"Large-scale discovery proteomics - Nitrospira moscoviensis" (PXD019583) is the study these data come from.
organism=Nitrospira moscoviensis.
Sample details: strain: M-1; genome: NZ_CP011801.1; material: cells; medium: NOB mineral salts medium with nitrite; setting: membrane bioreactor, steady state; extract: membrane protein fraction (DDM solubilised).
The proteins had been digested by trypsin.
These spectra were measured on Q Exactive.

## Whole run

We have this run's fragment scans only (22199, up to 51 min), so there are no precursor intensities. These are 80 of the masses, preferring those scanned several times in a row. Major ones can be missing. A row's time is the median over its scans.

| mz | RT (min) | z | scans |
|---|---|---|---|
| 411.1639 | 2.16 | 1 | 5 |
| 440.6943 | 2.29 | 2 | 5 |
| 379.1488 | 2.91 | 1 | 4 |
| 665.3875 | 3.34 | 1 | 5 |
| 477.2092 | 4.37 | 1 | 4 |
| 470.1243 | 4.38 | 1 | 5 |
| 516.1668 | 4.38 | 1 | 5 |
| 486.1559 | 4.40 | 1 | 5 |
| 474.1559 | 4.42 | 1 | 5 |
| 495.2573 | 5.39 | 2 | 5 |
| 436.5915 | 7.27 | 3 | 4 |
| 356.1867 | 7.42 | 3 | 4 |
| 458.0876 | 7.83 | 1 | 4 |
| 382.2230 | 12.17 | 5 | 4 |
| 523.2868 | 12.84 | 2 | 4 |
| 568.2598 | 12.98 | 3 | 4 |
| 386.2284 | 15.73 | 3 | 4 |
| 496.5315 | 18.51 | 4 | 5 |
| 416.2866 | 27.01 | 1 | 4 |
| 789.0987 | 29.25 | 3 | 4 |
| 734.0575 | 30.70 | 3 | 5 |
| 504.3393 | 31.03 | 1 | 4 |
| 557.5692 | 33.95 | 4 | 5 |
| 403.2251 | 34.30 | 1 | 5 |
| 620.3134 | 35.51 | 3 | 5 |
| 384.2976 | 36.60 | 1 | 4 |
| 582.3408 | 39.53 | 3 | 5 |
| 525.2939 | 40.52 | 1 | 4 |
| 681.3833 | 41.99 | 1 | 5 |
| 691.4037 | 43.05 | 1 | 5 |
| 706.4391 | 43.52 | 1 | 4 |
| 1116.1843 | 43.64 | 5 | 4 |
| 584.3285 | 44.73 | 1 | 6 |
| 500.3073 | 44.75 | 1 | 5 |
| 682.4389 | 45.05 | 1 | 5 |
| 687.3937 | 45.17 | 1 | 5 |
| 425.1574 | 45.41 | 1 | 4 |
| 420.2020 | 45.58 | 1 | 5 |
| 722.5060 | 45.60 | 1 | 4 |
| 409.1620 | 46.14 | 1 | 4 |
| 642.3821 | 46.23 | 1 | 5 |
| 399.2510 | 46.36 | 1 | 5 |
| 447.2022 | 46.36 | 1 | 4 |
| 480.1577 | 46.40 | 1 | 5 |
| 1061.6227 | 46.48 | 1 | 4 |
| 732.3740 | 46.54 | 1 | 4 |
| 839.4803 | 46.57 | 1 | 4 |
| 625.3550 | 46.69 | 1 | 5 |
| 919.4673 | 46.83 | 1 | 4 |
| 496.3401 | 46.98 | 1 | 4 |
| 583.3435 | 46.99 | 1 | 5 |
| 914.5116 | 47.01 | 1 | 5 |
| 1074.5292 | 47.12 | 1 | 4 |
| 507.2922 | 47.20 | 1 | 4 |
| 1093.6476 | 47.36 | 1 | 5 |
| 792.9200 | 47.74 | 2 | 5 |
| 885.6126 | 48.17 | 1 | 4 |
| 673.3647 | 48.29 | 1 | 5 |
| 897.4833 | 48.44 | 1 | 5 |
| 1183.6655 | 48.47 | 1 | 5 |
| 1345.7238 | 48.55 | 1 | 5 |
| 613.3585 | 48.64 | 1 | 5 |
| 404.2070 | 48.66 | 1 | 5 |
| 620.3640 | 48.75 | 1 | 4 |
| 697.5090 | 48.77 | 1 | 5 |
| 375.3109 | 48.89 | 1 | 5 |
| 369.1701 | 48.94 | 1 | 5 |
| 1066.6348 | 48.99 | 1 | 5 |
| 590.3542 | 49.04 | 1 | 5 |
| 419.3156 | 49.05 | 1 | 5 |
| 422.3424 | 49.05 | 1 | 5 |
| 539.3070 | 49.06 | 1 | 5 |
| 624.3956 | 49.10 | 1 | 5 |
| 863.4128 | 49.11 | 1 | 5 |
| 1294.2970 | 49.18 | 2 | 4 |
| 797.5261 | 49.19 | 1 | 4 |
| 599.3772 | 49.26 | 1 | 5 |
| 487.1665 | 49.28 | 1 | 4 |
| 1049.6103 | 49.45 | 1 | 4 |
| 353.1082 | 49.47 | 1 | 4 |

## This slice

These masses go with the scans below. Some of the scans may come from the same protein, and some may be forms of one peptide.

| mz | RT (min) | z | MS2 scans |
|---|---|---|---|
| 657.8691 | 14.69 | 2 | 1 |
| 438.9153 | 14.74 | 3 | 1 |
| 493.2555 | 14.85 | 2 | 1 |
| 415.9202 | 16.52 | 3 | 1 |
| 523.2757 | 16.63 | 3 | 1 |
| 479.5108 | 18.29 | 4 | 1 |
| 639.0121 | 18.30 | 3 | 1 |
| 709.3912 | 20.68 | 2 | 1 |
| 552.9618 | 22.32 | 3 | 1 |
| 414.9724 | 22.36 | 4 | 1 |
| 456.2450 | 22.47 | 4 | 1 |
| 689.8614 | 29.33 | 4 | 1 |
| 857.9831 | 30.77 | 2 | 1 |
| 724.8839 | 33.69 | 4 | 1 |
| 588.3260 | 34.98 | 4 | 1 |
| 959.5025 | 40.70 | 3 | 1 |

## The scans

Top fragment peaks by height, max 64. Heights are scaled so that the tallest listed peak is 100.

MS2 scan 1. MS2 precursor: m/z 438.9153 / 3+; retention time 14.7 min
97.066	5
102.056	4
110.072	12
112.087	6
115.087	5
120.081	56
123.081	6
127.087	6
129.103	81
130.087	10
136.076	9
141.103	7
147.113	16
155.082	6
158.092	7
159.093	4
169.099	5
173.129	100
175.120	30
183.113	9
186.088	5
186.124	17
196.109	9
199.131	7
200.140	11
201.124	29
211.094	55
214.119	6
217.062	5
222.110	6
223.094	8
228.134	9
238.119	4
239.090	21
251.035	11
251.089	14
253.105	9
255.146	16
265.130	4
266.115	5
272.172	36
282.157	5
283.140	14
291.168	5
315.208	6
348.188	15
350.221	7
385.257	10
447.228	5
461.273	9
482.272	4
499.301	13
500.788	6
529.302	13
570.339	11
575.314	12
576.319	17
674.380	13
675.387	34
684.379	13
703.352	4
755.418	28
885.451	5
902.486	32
Ions assigned: y1 = 175.120, y2 = 272.172, y3 = 385.257, y4 = 499.301, y5 = 570.339, y6 = 684.379, y7 = 755.418, y8 = 902.486, b2 = 228.134, y1-NH3 = 158.092, y2-NH3 = 255.146, y4-NH3 = 482.272, y8-NH3 = 885.451, a2 = 200.140, R-NH3 immonium = 112.087, F immonium = 120.081
Putative peptide: INGKFANANIPR - 0.99
Source protein: Hemoglobin-like protein HbN (Modular protein) (Modular protein) (NITMOv2_4131, A0A0K2GHS1) (or a close relative)

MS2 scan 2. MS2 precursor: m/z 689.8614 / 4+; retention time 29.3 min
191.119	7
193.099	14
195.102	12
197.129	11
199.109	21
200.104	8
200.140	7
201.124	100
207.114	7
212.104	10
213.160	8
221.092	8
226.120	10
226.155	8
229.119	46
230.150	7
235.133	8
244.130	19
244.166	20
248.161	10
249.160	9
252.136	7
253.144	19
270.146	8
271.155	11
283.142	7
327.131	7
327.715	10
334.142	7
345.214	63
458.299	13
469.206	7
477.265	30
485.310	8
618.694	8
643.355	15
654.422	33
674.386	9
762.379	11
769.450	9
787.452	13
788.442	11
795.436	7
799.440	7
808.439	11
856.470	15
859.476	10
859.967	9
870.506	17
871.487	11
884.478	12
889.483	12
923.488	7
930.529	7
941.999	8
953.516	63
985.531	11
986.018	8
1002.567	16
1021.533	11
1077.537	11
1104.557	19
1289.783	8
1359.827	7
Ions assigned: y2 = 244.166, y6 = 808.439, y9 = 1077.537, y17++ = 941.999, b2 = 229.119, y2-H2O = 226.155, y3-NH3++ = 207.114, a2 = 201.124, PTA-H2O internal = 252.136, PTA internal = 270.146, GPDG internal = 327.131
Putative peptide: DIVTSPTASGPDGRLPLPGDYKSWPK at M+2 - 0.60
Source protein: Hemoglobin-like protein HbN (Modular protein) (Modular protein) (NITMOv2_4131, A0A0K2GHS1) (or a close relative), if the peptide is right

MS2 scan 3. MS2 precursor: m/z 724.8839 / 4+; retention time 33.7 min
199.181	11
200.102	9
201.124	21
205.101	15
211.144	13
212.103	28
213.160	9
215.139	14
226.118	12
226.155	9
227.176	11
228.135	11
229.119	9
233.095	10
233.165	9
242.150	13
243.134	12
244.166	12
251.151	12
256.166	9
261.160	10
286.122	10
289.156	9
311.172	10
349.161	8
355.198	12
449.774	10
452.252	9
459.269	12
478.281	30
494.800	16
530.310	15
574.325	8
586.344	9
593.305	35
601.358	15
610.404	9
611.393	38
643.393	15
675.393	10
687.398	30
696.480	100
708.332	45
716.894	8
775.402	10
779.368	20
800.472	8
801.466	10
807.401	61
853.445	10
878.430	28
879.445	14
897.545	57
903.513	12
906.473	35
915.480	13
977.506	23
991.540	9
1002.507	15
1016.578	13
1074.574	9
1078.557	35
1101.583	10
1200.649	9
Ions assigned: y4 = 478.281, y5 = 593.305, y6 = 708.332, y7 = 807.401, y8 = 906.473, y9 = 977.506, y10 = 1078.557, b2 = 233.095, b3-H2O = 286.122, a2 = 205.101, LGG internal = 228.135
Putative peptide: MTADKSLYDRLGGKPAITAVVDDFVGR at M+1 - 0.90
Source protein: Hemoglobin-like protein HbN (Modular protein) (Modular protein) (NITMOv2_4131, A0A0K2GHS1) (or a close relative)

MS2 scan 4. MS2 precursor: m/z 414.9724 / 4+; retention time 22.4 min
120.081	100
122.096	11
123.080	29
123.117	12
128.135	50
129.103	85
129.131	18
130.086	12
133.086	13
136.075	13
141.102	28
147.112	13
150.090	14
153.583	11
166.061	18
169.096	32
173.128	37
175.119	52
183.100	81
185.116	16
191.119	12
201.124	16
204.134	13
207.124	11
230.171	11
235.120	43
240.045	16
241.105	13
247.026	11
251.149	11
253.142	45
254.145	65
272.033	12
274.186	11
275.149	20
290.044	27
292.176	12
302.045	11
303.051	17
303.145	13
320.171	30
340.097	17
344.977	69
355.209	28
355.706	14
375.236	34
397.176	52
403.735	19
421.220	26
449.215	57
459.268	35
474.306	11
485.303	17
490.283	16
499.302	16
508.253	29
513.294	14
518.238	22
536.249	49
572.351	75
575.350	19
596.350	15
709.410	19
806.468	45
Ions assigned: y1 = 175.119, y4 = 459.268, y5 = 572.351, y6 = 709.410, y6++ = 355.209, y7 = 806.468, y7++ = 403.735, b2 = 320.171, b3 = 449.215, b4 = 536.249, b2-NH3 = 303.145, b4-H2O = 518.238, a2 = 292.176, a3 = 421.220, a4 = 508.253, F immonium = 120.081, Y immonium = 136.075
Putative peptide: RYESPAFPHLNLGR - 0.99
Source protein: Tetratricopeptide repeat protein (NITMOv2_0946, A0A0K2G8W4)

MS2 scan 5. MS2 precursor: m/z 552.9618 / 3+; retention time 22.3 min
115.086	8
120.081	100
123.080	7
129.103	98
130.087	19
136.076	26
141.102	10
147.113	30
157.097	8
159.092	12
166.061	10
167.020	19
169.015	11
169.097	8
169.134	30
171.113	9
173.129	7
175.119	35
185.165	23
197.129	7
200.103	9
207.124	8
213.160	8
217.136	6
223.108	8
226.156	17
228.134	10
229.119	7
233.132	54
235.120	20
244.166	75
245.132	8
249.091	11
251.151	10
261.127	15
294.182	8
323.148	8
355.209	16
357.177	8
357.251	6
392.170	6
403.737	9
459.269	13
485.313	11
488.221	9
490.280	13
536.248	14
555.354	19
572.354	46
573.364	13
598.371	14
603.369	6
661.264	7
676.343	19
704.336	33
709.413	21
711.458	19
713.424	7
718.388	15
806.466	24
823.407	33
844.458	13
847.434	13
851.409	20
Same neutral mass as scan 4, in a different charge state and at about the same time. The peaks in common include scan 4's b4, y1, y4, y5, y6, y6++, y7 and y7++.
Ions assigned: y1 = 175.119, y4 = 459.269, y5 = 572.354, y6 = 709.413, y6++ = 355.209, y7 = 806.466, y7++ = 403.737, b4 = 536.248, b6 = 704.336, b7 = 851.409, a6 = 676.343, a7 = 823.407, F immonium = 120.081, Y immonium = 136.076
Putative peptide: RYESPAFPHLNLGR - 0.99
Source protein: Tetratricopeptide repeat protein (NITMOv2_0946, A0A0K2G8W4)

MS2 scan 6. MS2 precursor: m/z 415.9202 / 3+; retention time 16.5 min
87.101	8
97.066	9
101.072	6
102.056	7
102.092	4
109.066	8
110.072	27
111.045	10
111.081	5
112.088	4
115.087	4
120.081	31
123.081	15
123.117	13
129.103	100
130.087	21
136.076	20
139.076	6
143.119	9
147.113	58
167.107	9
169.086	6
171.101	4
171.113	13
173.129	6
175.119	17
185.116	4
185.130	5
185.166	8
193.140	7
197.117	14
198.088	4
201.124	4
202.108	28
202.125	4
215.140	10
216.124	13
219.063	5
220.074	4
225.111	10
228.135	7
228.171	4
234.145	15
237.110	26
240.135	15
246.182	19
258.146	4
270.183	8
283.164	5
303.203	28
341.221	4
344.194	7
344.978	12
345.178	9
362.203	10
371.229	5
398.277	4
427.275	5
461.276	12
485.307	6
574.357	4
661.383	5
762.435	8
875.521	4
Ions assigned: y1 = 147.113, y2 = 234.145, y3 = 362.203, y4 = 461.276, y5 = 574.357, y6 = 661.383, y7 = 762.435, y8 = 875.521, b3 = 371.229, y1-H2O = 129.103, y1-NH3 = 130.087, y3-H2O = 344.194, y3-NH3 = 345.178, a2 = 215.140, LVQ internal = 341.221, Q immonium = 101.072, E immonium = 102.056
Putative peptide: IEKLTSLVQSK - 0.99
Source protein: Peptidase M48 domain-containing protein (NITMOv2_1069, A0A0K2G986)

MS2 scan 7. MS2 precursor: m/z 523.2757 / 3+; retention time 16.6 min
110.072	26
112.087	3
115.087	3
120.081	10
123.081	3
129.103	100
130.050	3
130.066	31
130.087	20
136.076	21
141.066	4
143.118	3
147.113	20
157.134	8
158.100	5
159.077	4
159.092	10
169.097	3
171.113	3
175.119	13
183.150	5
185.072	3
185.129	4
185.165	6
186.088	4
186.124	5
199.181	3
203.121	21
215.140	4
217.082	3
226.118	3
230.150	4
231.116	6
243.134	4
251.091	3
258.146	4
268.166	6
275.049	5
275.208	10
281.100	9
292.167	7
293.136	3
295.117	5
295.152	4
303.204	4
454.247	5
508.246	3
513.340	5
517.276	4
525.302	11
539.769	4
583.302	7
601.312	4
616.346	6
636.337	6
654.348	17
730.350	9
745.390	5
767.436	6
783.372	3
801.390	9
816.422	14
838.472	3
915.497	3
Ions assigned: y1 = 147.113, y2 = 275.208, y4 = 525.302, y5 = 654.348, y6 = 767.436, y7 = 838.472, b2 = 186.124, b5 = 601.312, b6 = 730.350, b7 = 801.390, y1-H2O = 129.103, y1-NH3 = 130.087, y5-H2O = 636.337, b2-NH3 = 169.097, b5-H2O = 583.302, b7-H2O = 783.372, precursor-H2O+++ = 517.276, Y immonium = 136.076, W immonium = 159.092
Putative peptide: KGQWTEAIESYKK - 0.99
Source protein: Tetratricopeptide repeat protein (NITMOv2_0946, A0A0K2G8W4)

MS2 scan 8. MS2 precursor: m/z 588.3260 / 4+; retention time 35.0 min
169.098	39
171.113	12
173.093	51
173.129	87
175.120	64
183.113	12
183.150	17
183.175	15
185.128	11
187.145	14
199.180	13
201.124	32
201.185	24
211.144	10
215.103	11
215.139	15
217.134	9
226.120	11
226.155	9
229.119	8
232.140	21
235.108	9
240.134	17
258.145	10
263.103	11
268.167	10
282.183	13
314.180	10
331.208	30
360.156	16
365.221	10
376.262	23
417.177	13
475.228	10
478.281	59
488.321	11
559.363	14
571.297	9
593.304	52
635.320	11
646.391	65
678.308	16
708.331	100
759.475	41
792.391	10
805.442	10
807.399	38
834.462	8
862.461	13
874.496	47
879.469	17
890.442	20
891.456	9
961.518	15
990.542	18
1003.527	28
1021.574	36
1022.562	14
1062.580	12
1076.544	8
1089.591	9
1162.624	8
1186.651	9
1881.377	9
Ions assigned: y1 = 175.120, y2 = 232.140, y3 = 331.208, y4 = 478.281, y5 = 593.304, y6 = 708.331, y7 = 807.399, b2 = 201.124, b5 = 635.320, b9 = 990.542, y3-NH3 = 314.180, b2-H2O = 183.113, b11-NH3++ = 571.297, a2 = 173.129, PAI internal = 282.183
Putative peptide: SLYDRLGGKPAITAVVDDFVGR at M+1 - 0.90
Source protein: Hemoglobin-like protein HbN (Modular protein) (Modular protein) (NITMOv2_4131, A0A0K2GHS1) (or a close relative)

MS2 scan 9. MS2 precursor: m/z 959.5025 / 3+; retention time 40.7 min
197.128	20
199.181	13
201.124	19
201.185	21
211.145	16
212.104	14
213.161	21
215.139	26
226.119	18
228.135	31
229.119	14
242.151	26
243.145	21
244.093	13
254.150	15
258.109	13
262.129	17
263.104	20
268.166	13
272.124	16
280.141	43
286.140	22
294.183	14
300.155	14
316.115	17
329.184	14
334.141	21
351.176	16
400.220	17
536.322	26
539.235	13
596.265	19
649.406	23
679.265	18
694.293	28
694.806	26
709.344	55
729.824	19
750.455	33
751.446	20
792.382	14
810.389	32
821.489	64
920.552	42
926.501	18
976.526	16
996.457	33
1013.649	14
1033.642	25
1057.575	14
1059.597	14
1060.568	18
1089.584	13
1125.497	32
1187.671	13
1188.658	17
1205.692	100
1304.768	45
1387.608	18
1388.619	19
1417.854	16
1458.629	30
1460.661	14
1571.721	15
Ions assigned: y2 = 294.183, y4 = 536.322, y5 = 649.406, y6 = 750.455, y7 = 821.489, y8 = 920.552, y9 = 1033.642, y11 = 1205.692, y12 = 1304.768, y13 = 1417.854, b3 = 280.141, b4 = 351.176, b6 = 539.235, b7 = 596.265, b8 = 709.344, b9 = 810.389, b11 = 996.457, b12 = 1125.497, b14 = 1387.608, b14++ = 694.293, b15 = 1458.629, b15++ = 729.824, b16 = 1571.721, y11-H2O = 1187.671, y11-NH3 = 1188.658, b3-H2O = 262.129, b9-H2O = 792.382, IT-H2O internal = 197.128, DL-CO internal = 201.124, LV internal = 213.161, IT internal = 215.139, LN internal = 228.135, DL internal = 229.119, NK internal = 243.145, FD internal = 263.104, VGD internal = 272.124, GDL internal = 286.140, DAL internal = 300.155, GEE internal = 316.115, TLN internal = 329.184, FDA internal = 334.141, ATLN internal = 400.220, b14 iso1 = 1388.619
Putative peptide: AAHAGMGITGEEFDALVGDLVATLNKFK at M+1 - 0.99
Source protein: Hemoglobin-like protein HbN (Modular protein) (Modular protein) (NITMOv2_4131, A0A0K2GHS1) (or a close relative)

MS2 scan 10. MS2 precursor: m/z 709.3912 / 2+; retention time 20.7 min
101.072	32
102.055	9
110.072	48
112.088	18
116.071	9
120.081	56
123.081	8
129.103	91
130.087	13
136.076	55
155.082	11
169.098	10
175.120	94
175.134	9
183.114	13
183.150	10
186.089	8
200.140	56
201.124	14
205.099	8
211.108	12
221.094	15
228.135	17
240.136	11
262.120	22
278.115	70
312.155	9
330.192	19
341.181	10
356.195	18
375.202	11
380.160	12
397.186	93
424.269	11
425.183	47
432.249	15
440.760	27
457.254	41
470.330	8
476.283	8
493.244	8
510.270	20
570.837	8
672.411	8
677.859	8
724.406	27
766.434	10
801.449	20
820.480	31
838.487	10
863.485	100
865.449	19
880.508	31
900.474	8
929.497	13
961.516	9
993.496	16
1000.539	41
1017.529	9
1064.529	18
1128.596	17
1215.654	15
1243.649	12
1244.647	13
Ions assigned: y1 = 175.120, y4 = 457.254, y8 = 880.508, y8++ = 440.760, y10++ = 570.837, b2 = 221.094, b3 = 278.115, b4 = 425.183, b9 = 961.516, b12 = 1243.649, y7-NH3 = 766.434, y8-NH3 = 863.485, y8-NH3++ = 432.249, a4 = 397.186, GGF internal = 262.120, GGFI internal = 375.202, PGIR internal = 424.269, Q immonium = 101.072, R-NH3 immonium = 112.088, F immonium = 120.081, Y immonium = 136.076, b12 iso1 = 1244.647
Putative peptide: YGGFIPGIRPGQR - 0.99
Source protein: Protein translocase subunit SecY (secY, A0A0K2G9W1)

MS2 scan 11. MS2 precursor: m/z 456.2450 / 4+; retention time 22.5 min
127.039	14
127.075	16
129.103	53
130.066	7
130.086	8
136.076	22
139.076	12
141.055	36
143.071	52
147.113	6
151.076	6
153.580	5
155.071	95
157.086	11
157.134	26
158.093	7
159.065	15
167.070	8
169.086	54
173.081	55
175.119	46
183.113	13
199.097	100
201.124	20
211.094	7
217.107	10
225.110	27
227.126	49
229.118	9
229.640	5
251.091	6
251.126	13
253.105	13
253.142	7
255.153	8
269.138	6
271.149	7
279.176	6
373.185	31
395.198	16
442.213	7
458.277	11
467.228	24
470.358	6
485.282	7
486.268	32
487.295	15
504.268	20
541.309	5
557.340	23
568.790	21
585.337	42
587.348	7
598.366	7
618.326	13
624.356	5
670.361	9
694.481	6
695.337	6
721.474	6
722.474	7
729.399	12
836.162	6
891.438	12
Ions assigned: y1 = 175.119, y3 = 467.228, y5 = 695.337, y8++ = 504.268, y9++ = 568.790, y10++ = 618.326, b3 = 373.185, b4 = 486.268, b5 = 585.337, y1-NH3 = 158.093, y3-H2O++ = 225.110, y7-NH3 = 891.438, a4 = 458.277, a5 = 557.340, Y immonium = 136.076
Putative peptide: TRDLVVEVGRLDYER at M+2 - 0.90
Source protein: Peptidase M48 domain-containing protein (NITMOv2_1069, A0A0K2G986)

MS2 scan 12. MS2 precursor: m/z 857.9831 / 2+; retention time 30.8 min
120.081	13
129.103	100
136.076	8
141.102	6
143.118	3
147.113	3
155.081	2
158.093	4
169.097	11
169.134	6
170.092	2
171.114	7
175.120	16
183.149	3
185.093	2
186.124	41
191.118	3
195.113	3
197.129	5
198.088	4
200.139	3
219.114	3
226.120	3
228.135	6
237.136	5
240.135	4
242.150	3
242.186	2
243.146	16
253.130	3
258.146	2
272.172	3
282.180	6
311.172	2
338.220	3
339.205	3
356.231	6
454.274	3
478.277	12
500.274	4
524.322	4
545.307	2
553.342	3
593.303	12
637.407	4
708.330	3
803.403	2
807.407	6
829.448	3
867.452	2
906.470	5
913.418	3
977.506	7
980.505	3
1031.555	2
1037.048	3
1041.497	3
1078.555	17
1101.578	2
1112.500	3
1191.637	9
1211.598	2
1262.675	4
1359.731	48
Ions assigned: y1 = 175.120, y4 = 478.277, y5 = 593.303, y6 = 708.330, y7 = 807.407, y8 = 906.470, y9 = 977.506, y10 = 1078.555, y11 = 1191.637, y12 = 1262.675, y13 = 1359.731, b2 = 171.114, b3 = 228.135, b4 = 356.231, b6 = 524.322, b7 = 637.407, y1-NH3 = 158.093, b4-H2O = 338.220, b4-NH3 = 339.205, a2 = 143.118, a3 = 200.139, GGK internal = 243.146, PAI internal = 282.180, F immonium = 120.081
Putative peptide: LGGKPAITAVVDDFVGR - 0.99
Source protein: Hemoglobin-like protein HbN (Modular protein) (Modular protein) (NITMOv2_4131, A0A0K2GHS1) (or a close relative)

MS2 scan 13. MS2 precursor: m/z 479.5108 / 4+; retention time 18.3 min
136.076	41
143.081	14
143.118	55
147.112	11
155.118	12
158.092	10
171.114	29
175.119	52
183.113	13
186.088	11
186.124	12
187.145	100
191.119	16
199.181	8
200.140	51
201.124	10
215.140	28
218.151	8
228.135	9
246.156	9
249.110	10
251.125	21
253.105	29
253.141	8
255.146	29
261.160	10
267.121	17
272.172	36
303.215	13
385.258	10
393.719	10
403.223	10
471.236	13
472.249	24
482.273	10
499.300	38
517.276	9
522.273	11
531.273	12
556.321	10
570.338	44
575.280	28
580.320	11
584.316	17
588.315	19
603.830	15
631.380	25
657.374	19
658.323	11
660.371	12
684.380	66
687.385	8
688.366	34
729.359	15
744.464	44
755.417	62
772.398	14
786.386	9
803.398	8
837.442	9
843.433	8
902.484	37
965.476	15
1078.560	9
Relative to scan 1, the neutral mass is about 600.29 Da heavier. Recurring here: that scan's y1, y2, y3, y4, y5, y6, y7 and y8.
Ions assigned: y1 = 175.119, y2 = 272.172, y3 = 385.258, y4 = 499.300, y5 = 570.338, y6 = 684.380, y7 = 755.417, y8 = 902.484, y15++ = 837.442, b2 = 171.114, y1-NH3 = 158.092, y2-NH3 = 255.146, y4-NH3 = 482.273, a2 = 143.118
Putative peptide: VAADSRIN[Deamidated]GKFANANIPR - 0.85
Source protein: Hemoglobin-like protein HbN (Modular protein) (Modular protein) (NITMOv2_4131, A0A0K2GHS1) (or a close relative)

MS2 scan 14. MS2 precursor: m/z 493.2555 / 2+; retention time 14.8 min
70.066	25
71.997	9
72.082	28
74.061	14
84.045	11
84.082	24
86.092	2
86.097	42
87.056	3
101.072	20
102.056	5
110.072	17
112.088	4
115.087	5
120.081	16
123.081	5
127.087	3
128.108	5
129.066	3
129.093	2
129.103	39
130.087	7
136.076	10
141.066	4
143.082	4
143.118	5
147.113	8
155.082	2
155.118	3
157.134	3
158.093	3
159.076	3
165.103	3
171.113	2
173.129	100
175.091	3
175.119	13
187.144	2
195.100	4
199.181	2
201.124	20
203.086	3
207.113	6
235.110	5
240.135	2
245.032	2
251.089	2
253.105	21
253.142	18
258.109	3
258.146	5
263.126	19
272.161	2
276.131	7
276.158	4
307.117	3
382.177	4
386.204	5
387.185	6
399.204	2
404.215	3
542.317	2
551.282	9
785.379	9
Ions assigned: y1 = 147.113, y2 = 276.158, y3 = 404.215, y4 = 551.282, y6 = 785.379, b2 = 201.124, b3 = 272.161, y1-H2O = 129.103, y1-NH3 = 130.087, y2-H2O = 258.146, y3-H2O = 386.204, y3-NH3 = 387.185, a1 = 74.061, a2 = 173.129, AYF internal = 382.177, V immonium = 72.082, E-H2O immonium = 84.045, K-NH3 immonium = 84.082, Q immonium = 101.072, E immonium = 102.056, F immonium = 120.081, Y immonium = 136.076
Putative peptide: TVAYFQEK - 0.99
Source protein: Putative UDP-glucose 4-epimerase (NITMOv2_4165, A0A0K2GHX0)

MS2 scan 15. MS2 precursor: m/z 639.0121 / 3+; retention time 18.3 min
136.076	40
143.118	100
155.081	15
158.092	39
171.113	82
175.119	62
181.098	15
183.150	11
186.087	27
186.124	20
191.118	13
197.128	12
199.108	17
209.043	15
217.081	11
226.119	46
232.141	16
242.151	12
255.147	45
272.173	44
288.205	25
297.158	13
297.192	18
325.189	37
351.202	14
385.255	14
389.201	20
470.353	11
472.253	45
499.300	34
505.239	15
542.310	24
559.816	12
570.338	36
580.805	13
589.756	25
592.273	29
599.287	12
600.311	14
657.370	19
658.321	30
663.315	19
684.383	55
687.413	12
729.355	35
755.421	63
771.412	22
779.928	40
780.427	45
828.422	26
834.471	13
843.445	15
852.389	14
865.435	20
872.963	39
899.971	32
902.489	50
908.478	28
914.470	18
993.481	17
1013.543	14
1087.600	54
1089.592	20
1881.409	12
The same neutral mass as scan 13, at another charge and at about the same time. Recurring here: scan 13's y1, y2, y3, y4, y5, y6, y7 and y8.
Ions assigned: y1 = 175.119, y2 = 272.173, y3 = 385.255, y4 = 499.300, y5 = 570.338, y6 = 684.383, y7 = 755.421, y8 = 902.489, y10 = 1087.600, y14++ = 779.928, y16++ = 872.963, y17++ = 908.478, b2 = 171.113, b3 = 242.151, b6 = 600.311, b8 = 828.422, b10 = 1013.543, b11++ = 580.805, y1-NH3 = 158.092, y2-NH3 = 255.147, y14-NH3++ = 771.412, y17-NH3++ = 899.971, a2 = 143.118, AN internal = 186.087, GK internal = 186.124, NIP internal = 325.189, DSRI internal = 472.253, y14++ iso1 = 780.427
Putative peptide: VAADSRIN[Deamidated]GKFANANIPR - 0.98
Source protein: Hemoglobin-like protein HbN (Modular protein) (Modular protein) (NITMOv2_4131, A0A0K2GHS1) (or a close relative)

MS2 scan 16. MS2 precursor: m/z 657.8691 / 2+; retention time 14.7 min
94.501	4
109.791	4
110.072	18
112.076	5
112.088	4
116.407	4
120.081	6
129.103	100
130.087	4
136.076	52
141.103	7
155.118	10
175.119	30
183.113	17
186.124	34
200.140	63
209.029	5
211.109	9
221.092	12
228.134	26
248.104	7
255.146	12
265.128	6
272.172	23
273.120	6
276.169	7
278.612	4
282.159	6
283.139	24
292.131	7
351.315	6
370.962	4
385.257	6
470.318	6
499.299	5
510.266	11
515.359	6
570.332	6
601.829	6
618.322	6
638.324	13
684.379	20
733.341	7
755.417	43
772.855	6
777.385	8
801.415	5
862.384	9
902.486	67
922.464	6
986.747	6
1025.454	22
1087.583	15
Same neutral mass as scan 1, at another charge and at about the same time. Recurring here: scan 1's y1, y2, y3, y4, y5, y6, y7 and y8.
Ions assigned: y1 = 175.119, y2 = 272.172, y3 = 385.257, y4 = 499.299, y5 = 570.332, y6 = 684.379, y7 = 755.417, y8 = 902.486, b2 = 228.134, y2-NH3 = 255.146, b2-NH3 = 211.109, a2 = 200.140, GK internal = 186.124, KF internal = 276.169, R-NH3 immonium = 112.088, F immonium = 120.081
Putative peptide: INGKFANANIPR - 0.99
Source protein: Hemoglobin-like protein HbN (Modular protein) (Modular protein) (NITMOv2_4131, A0A0K2GHS1) (or a close relative)

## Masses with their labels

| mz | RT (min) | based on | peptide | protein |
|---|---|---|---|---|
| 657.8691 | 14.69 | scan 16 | INGKFANANIPR | Hemoglobin-like protein HbN (Modular protein) (Modular protein) (A0A0K2GHS1) (or a close relative) |
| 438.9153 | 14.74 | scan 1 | INGKFANANIPR | Hemoglobin-like protein HbN (Modular protein) (Modular protein) (A0A0K2GHS1) (or a close relative) |
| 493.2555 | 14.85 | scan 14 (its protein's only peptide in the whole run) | TVAYFQEK | Putative UDP-glucose 4-epimerase (A0A0K2GHX0) (rests on one peptide) |
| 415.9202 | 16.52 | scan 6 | IEKLTSLVQSK | Peptidase M48 domain-containing protein (A0A0K2G986) |
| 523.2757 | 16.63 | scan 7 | KGQWTEAIESYKK | Tetratricopeptide repeat protein (A0A0K2G8W4) |
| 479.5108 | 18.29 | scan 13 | VAADSRIN[Deamidated]GKFANANIPR | Hemoglobin-like protein HbN (Modular protein) (Modular protein) (A0A0K2GHS1) (or a close relative) |
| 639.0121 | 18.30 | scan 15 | VAADSRIN[Deamidated]GKFANANIPR | Hemoglobin-like protein HbN (Modular protein) (Modular protein) (A0A0K2GHS1) (or a close relative) |
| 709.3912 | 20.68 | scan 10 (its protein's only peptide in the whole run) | YGGFIPGIRPGQR | secY (rests on one peptide) |
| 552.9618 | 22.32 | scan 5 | RYESPAFPHLNLGR | Tetratricopeptide repeat protein (A0A0K2G8W4) |
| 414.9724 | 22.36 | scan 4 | RYESPAFPHLNLGR | Tetratricopeptide repeat protein (A0A0K2G8W4) |
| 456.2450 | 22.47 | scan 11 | TRDLVVEVGRLDYER at M+2 | Peptidase M48 domain-containing protein (A0A0K2G986) |
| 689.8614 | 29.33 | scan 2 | DIVTSPTASGPDGRLPLPGDYKSWPK at M+2 (uncertain) | Hemoglobin-like protein HbN (Modular protein) (Modular protein) (A0A0K2GHS1) (or a close relative), if the peptide is right |
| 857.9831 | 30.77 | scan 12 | LGGKPAITAVVDDFVGR | Hemoglobin-like protein HbN (Modular protein) (Modular protein) (A0A0K2GHS1) (or a close relative) |
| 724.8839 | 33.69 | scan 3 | MTADKSLYDRLGGKPAITAVVDDFVGR at M+1 | Hemoglobin-like protein HbN (Modular protein) (Modular protein) (A0A0K2GHS1) (or a close relative) |
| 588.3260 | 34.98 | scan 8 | SLYDRLGGKPAITAVVDDFVGR at M+1 | Hemoglobin-like protein HbN (Modular protein) (Modular protein) (A0A0K2GHS1) (or a close relative) |
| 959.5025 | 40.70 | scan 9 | AAHAGMGITGEEFDALVGDLVATLNKFK at M+1 | Hemoglobin-like protein HbN (Modular protein) (Modular protein) (A0A0K2GHS1) (or a close relative) |

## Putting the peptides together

- Scans 1, 3, 8, 9, 12, 13, 15 and 16: 6 peptides of Hemoglobin-like protein HbN (Modular protein) (Modular protein) (NITMOv2_4131, A0A0K2GHS1). These scans cover residues 31-75 and 101-128 of its 306 residues. Scan 2 may belong here too.
- Scans 4, 5 and 7: 2 peptides of Tetratricopeptide repeat protein (NITMOv2_0946, A0A0K2G8W4). These scans cover residues 118-131 and 136-148 of its 171 residues.
- Scans 6 and 11: 2 peptides of Peptidase M48 domain-containing protein (NITMOv2_1069, A0A0K2G986). These scans cover residues 268-278 and 299-313 of its 420 residues.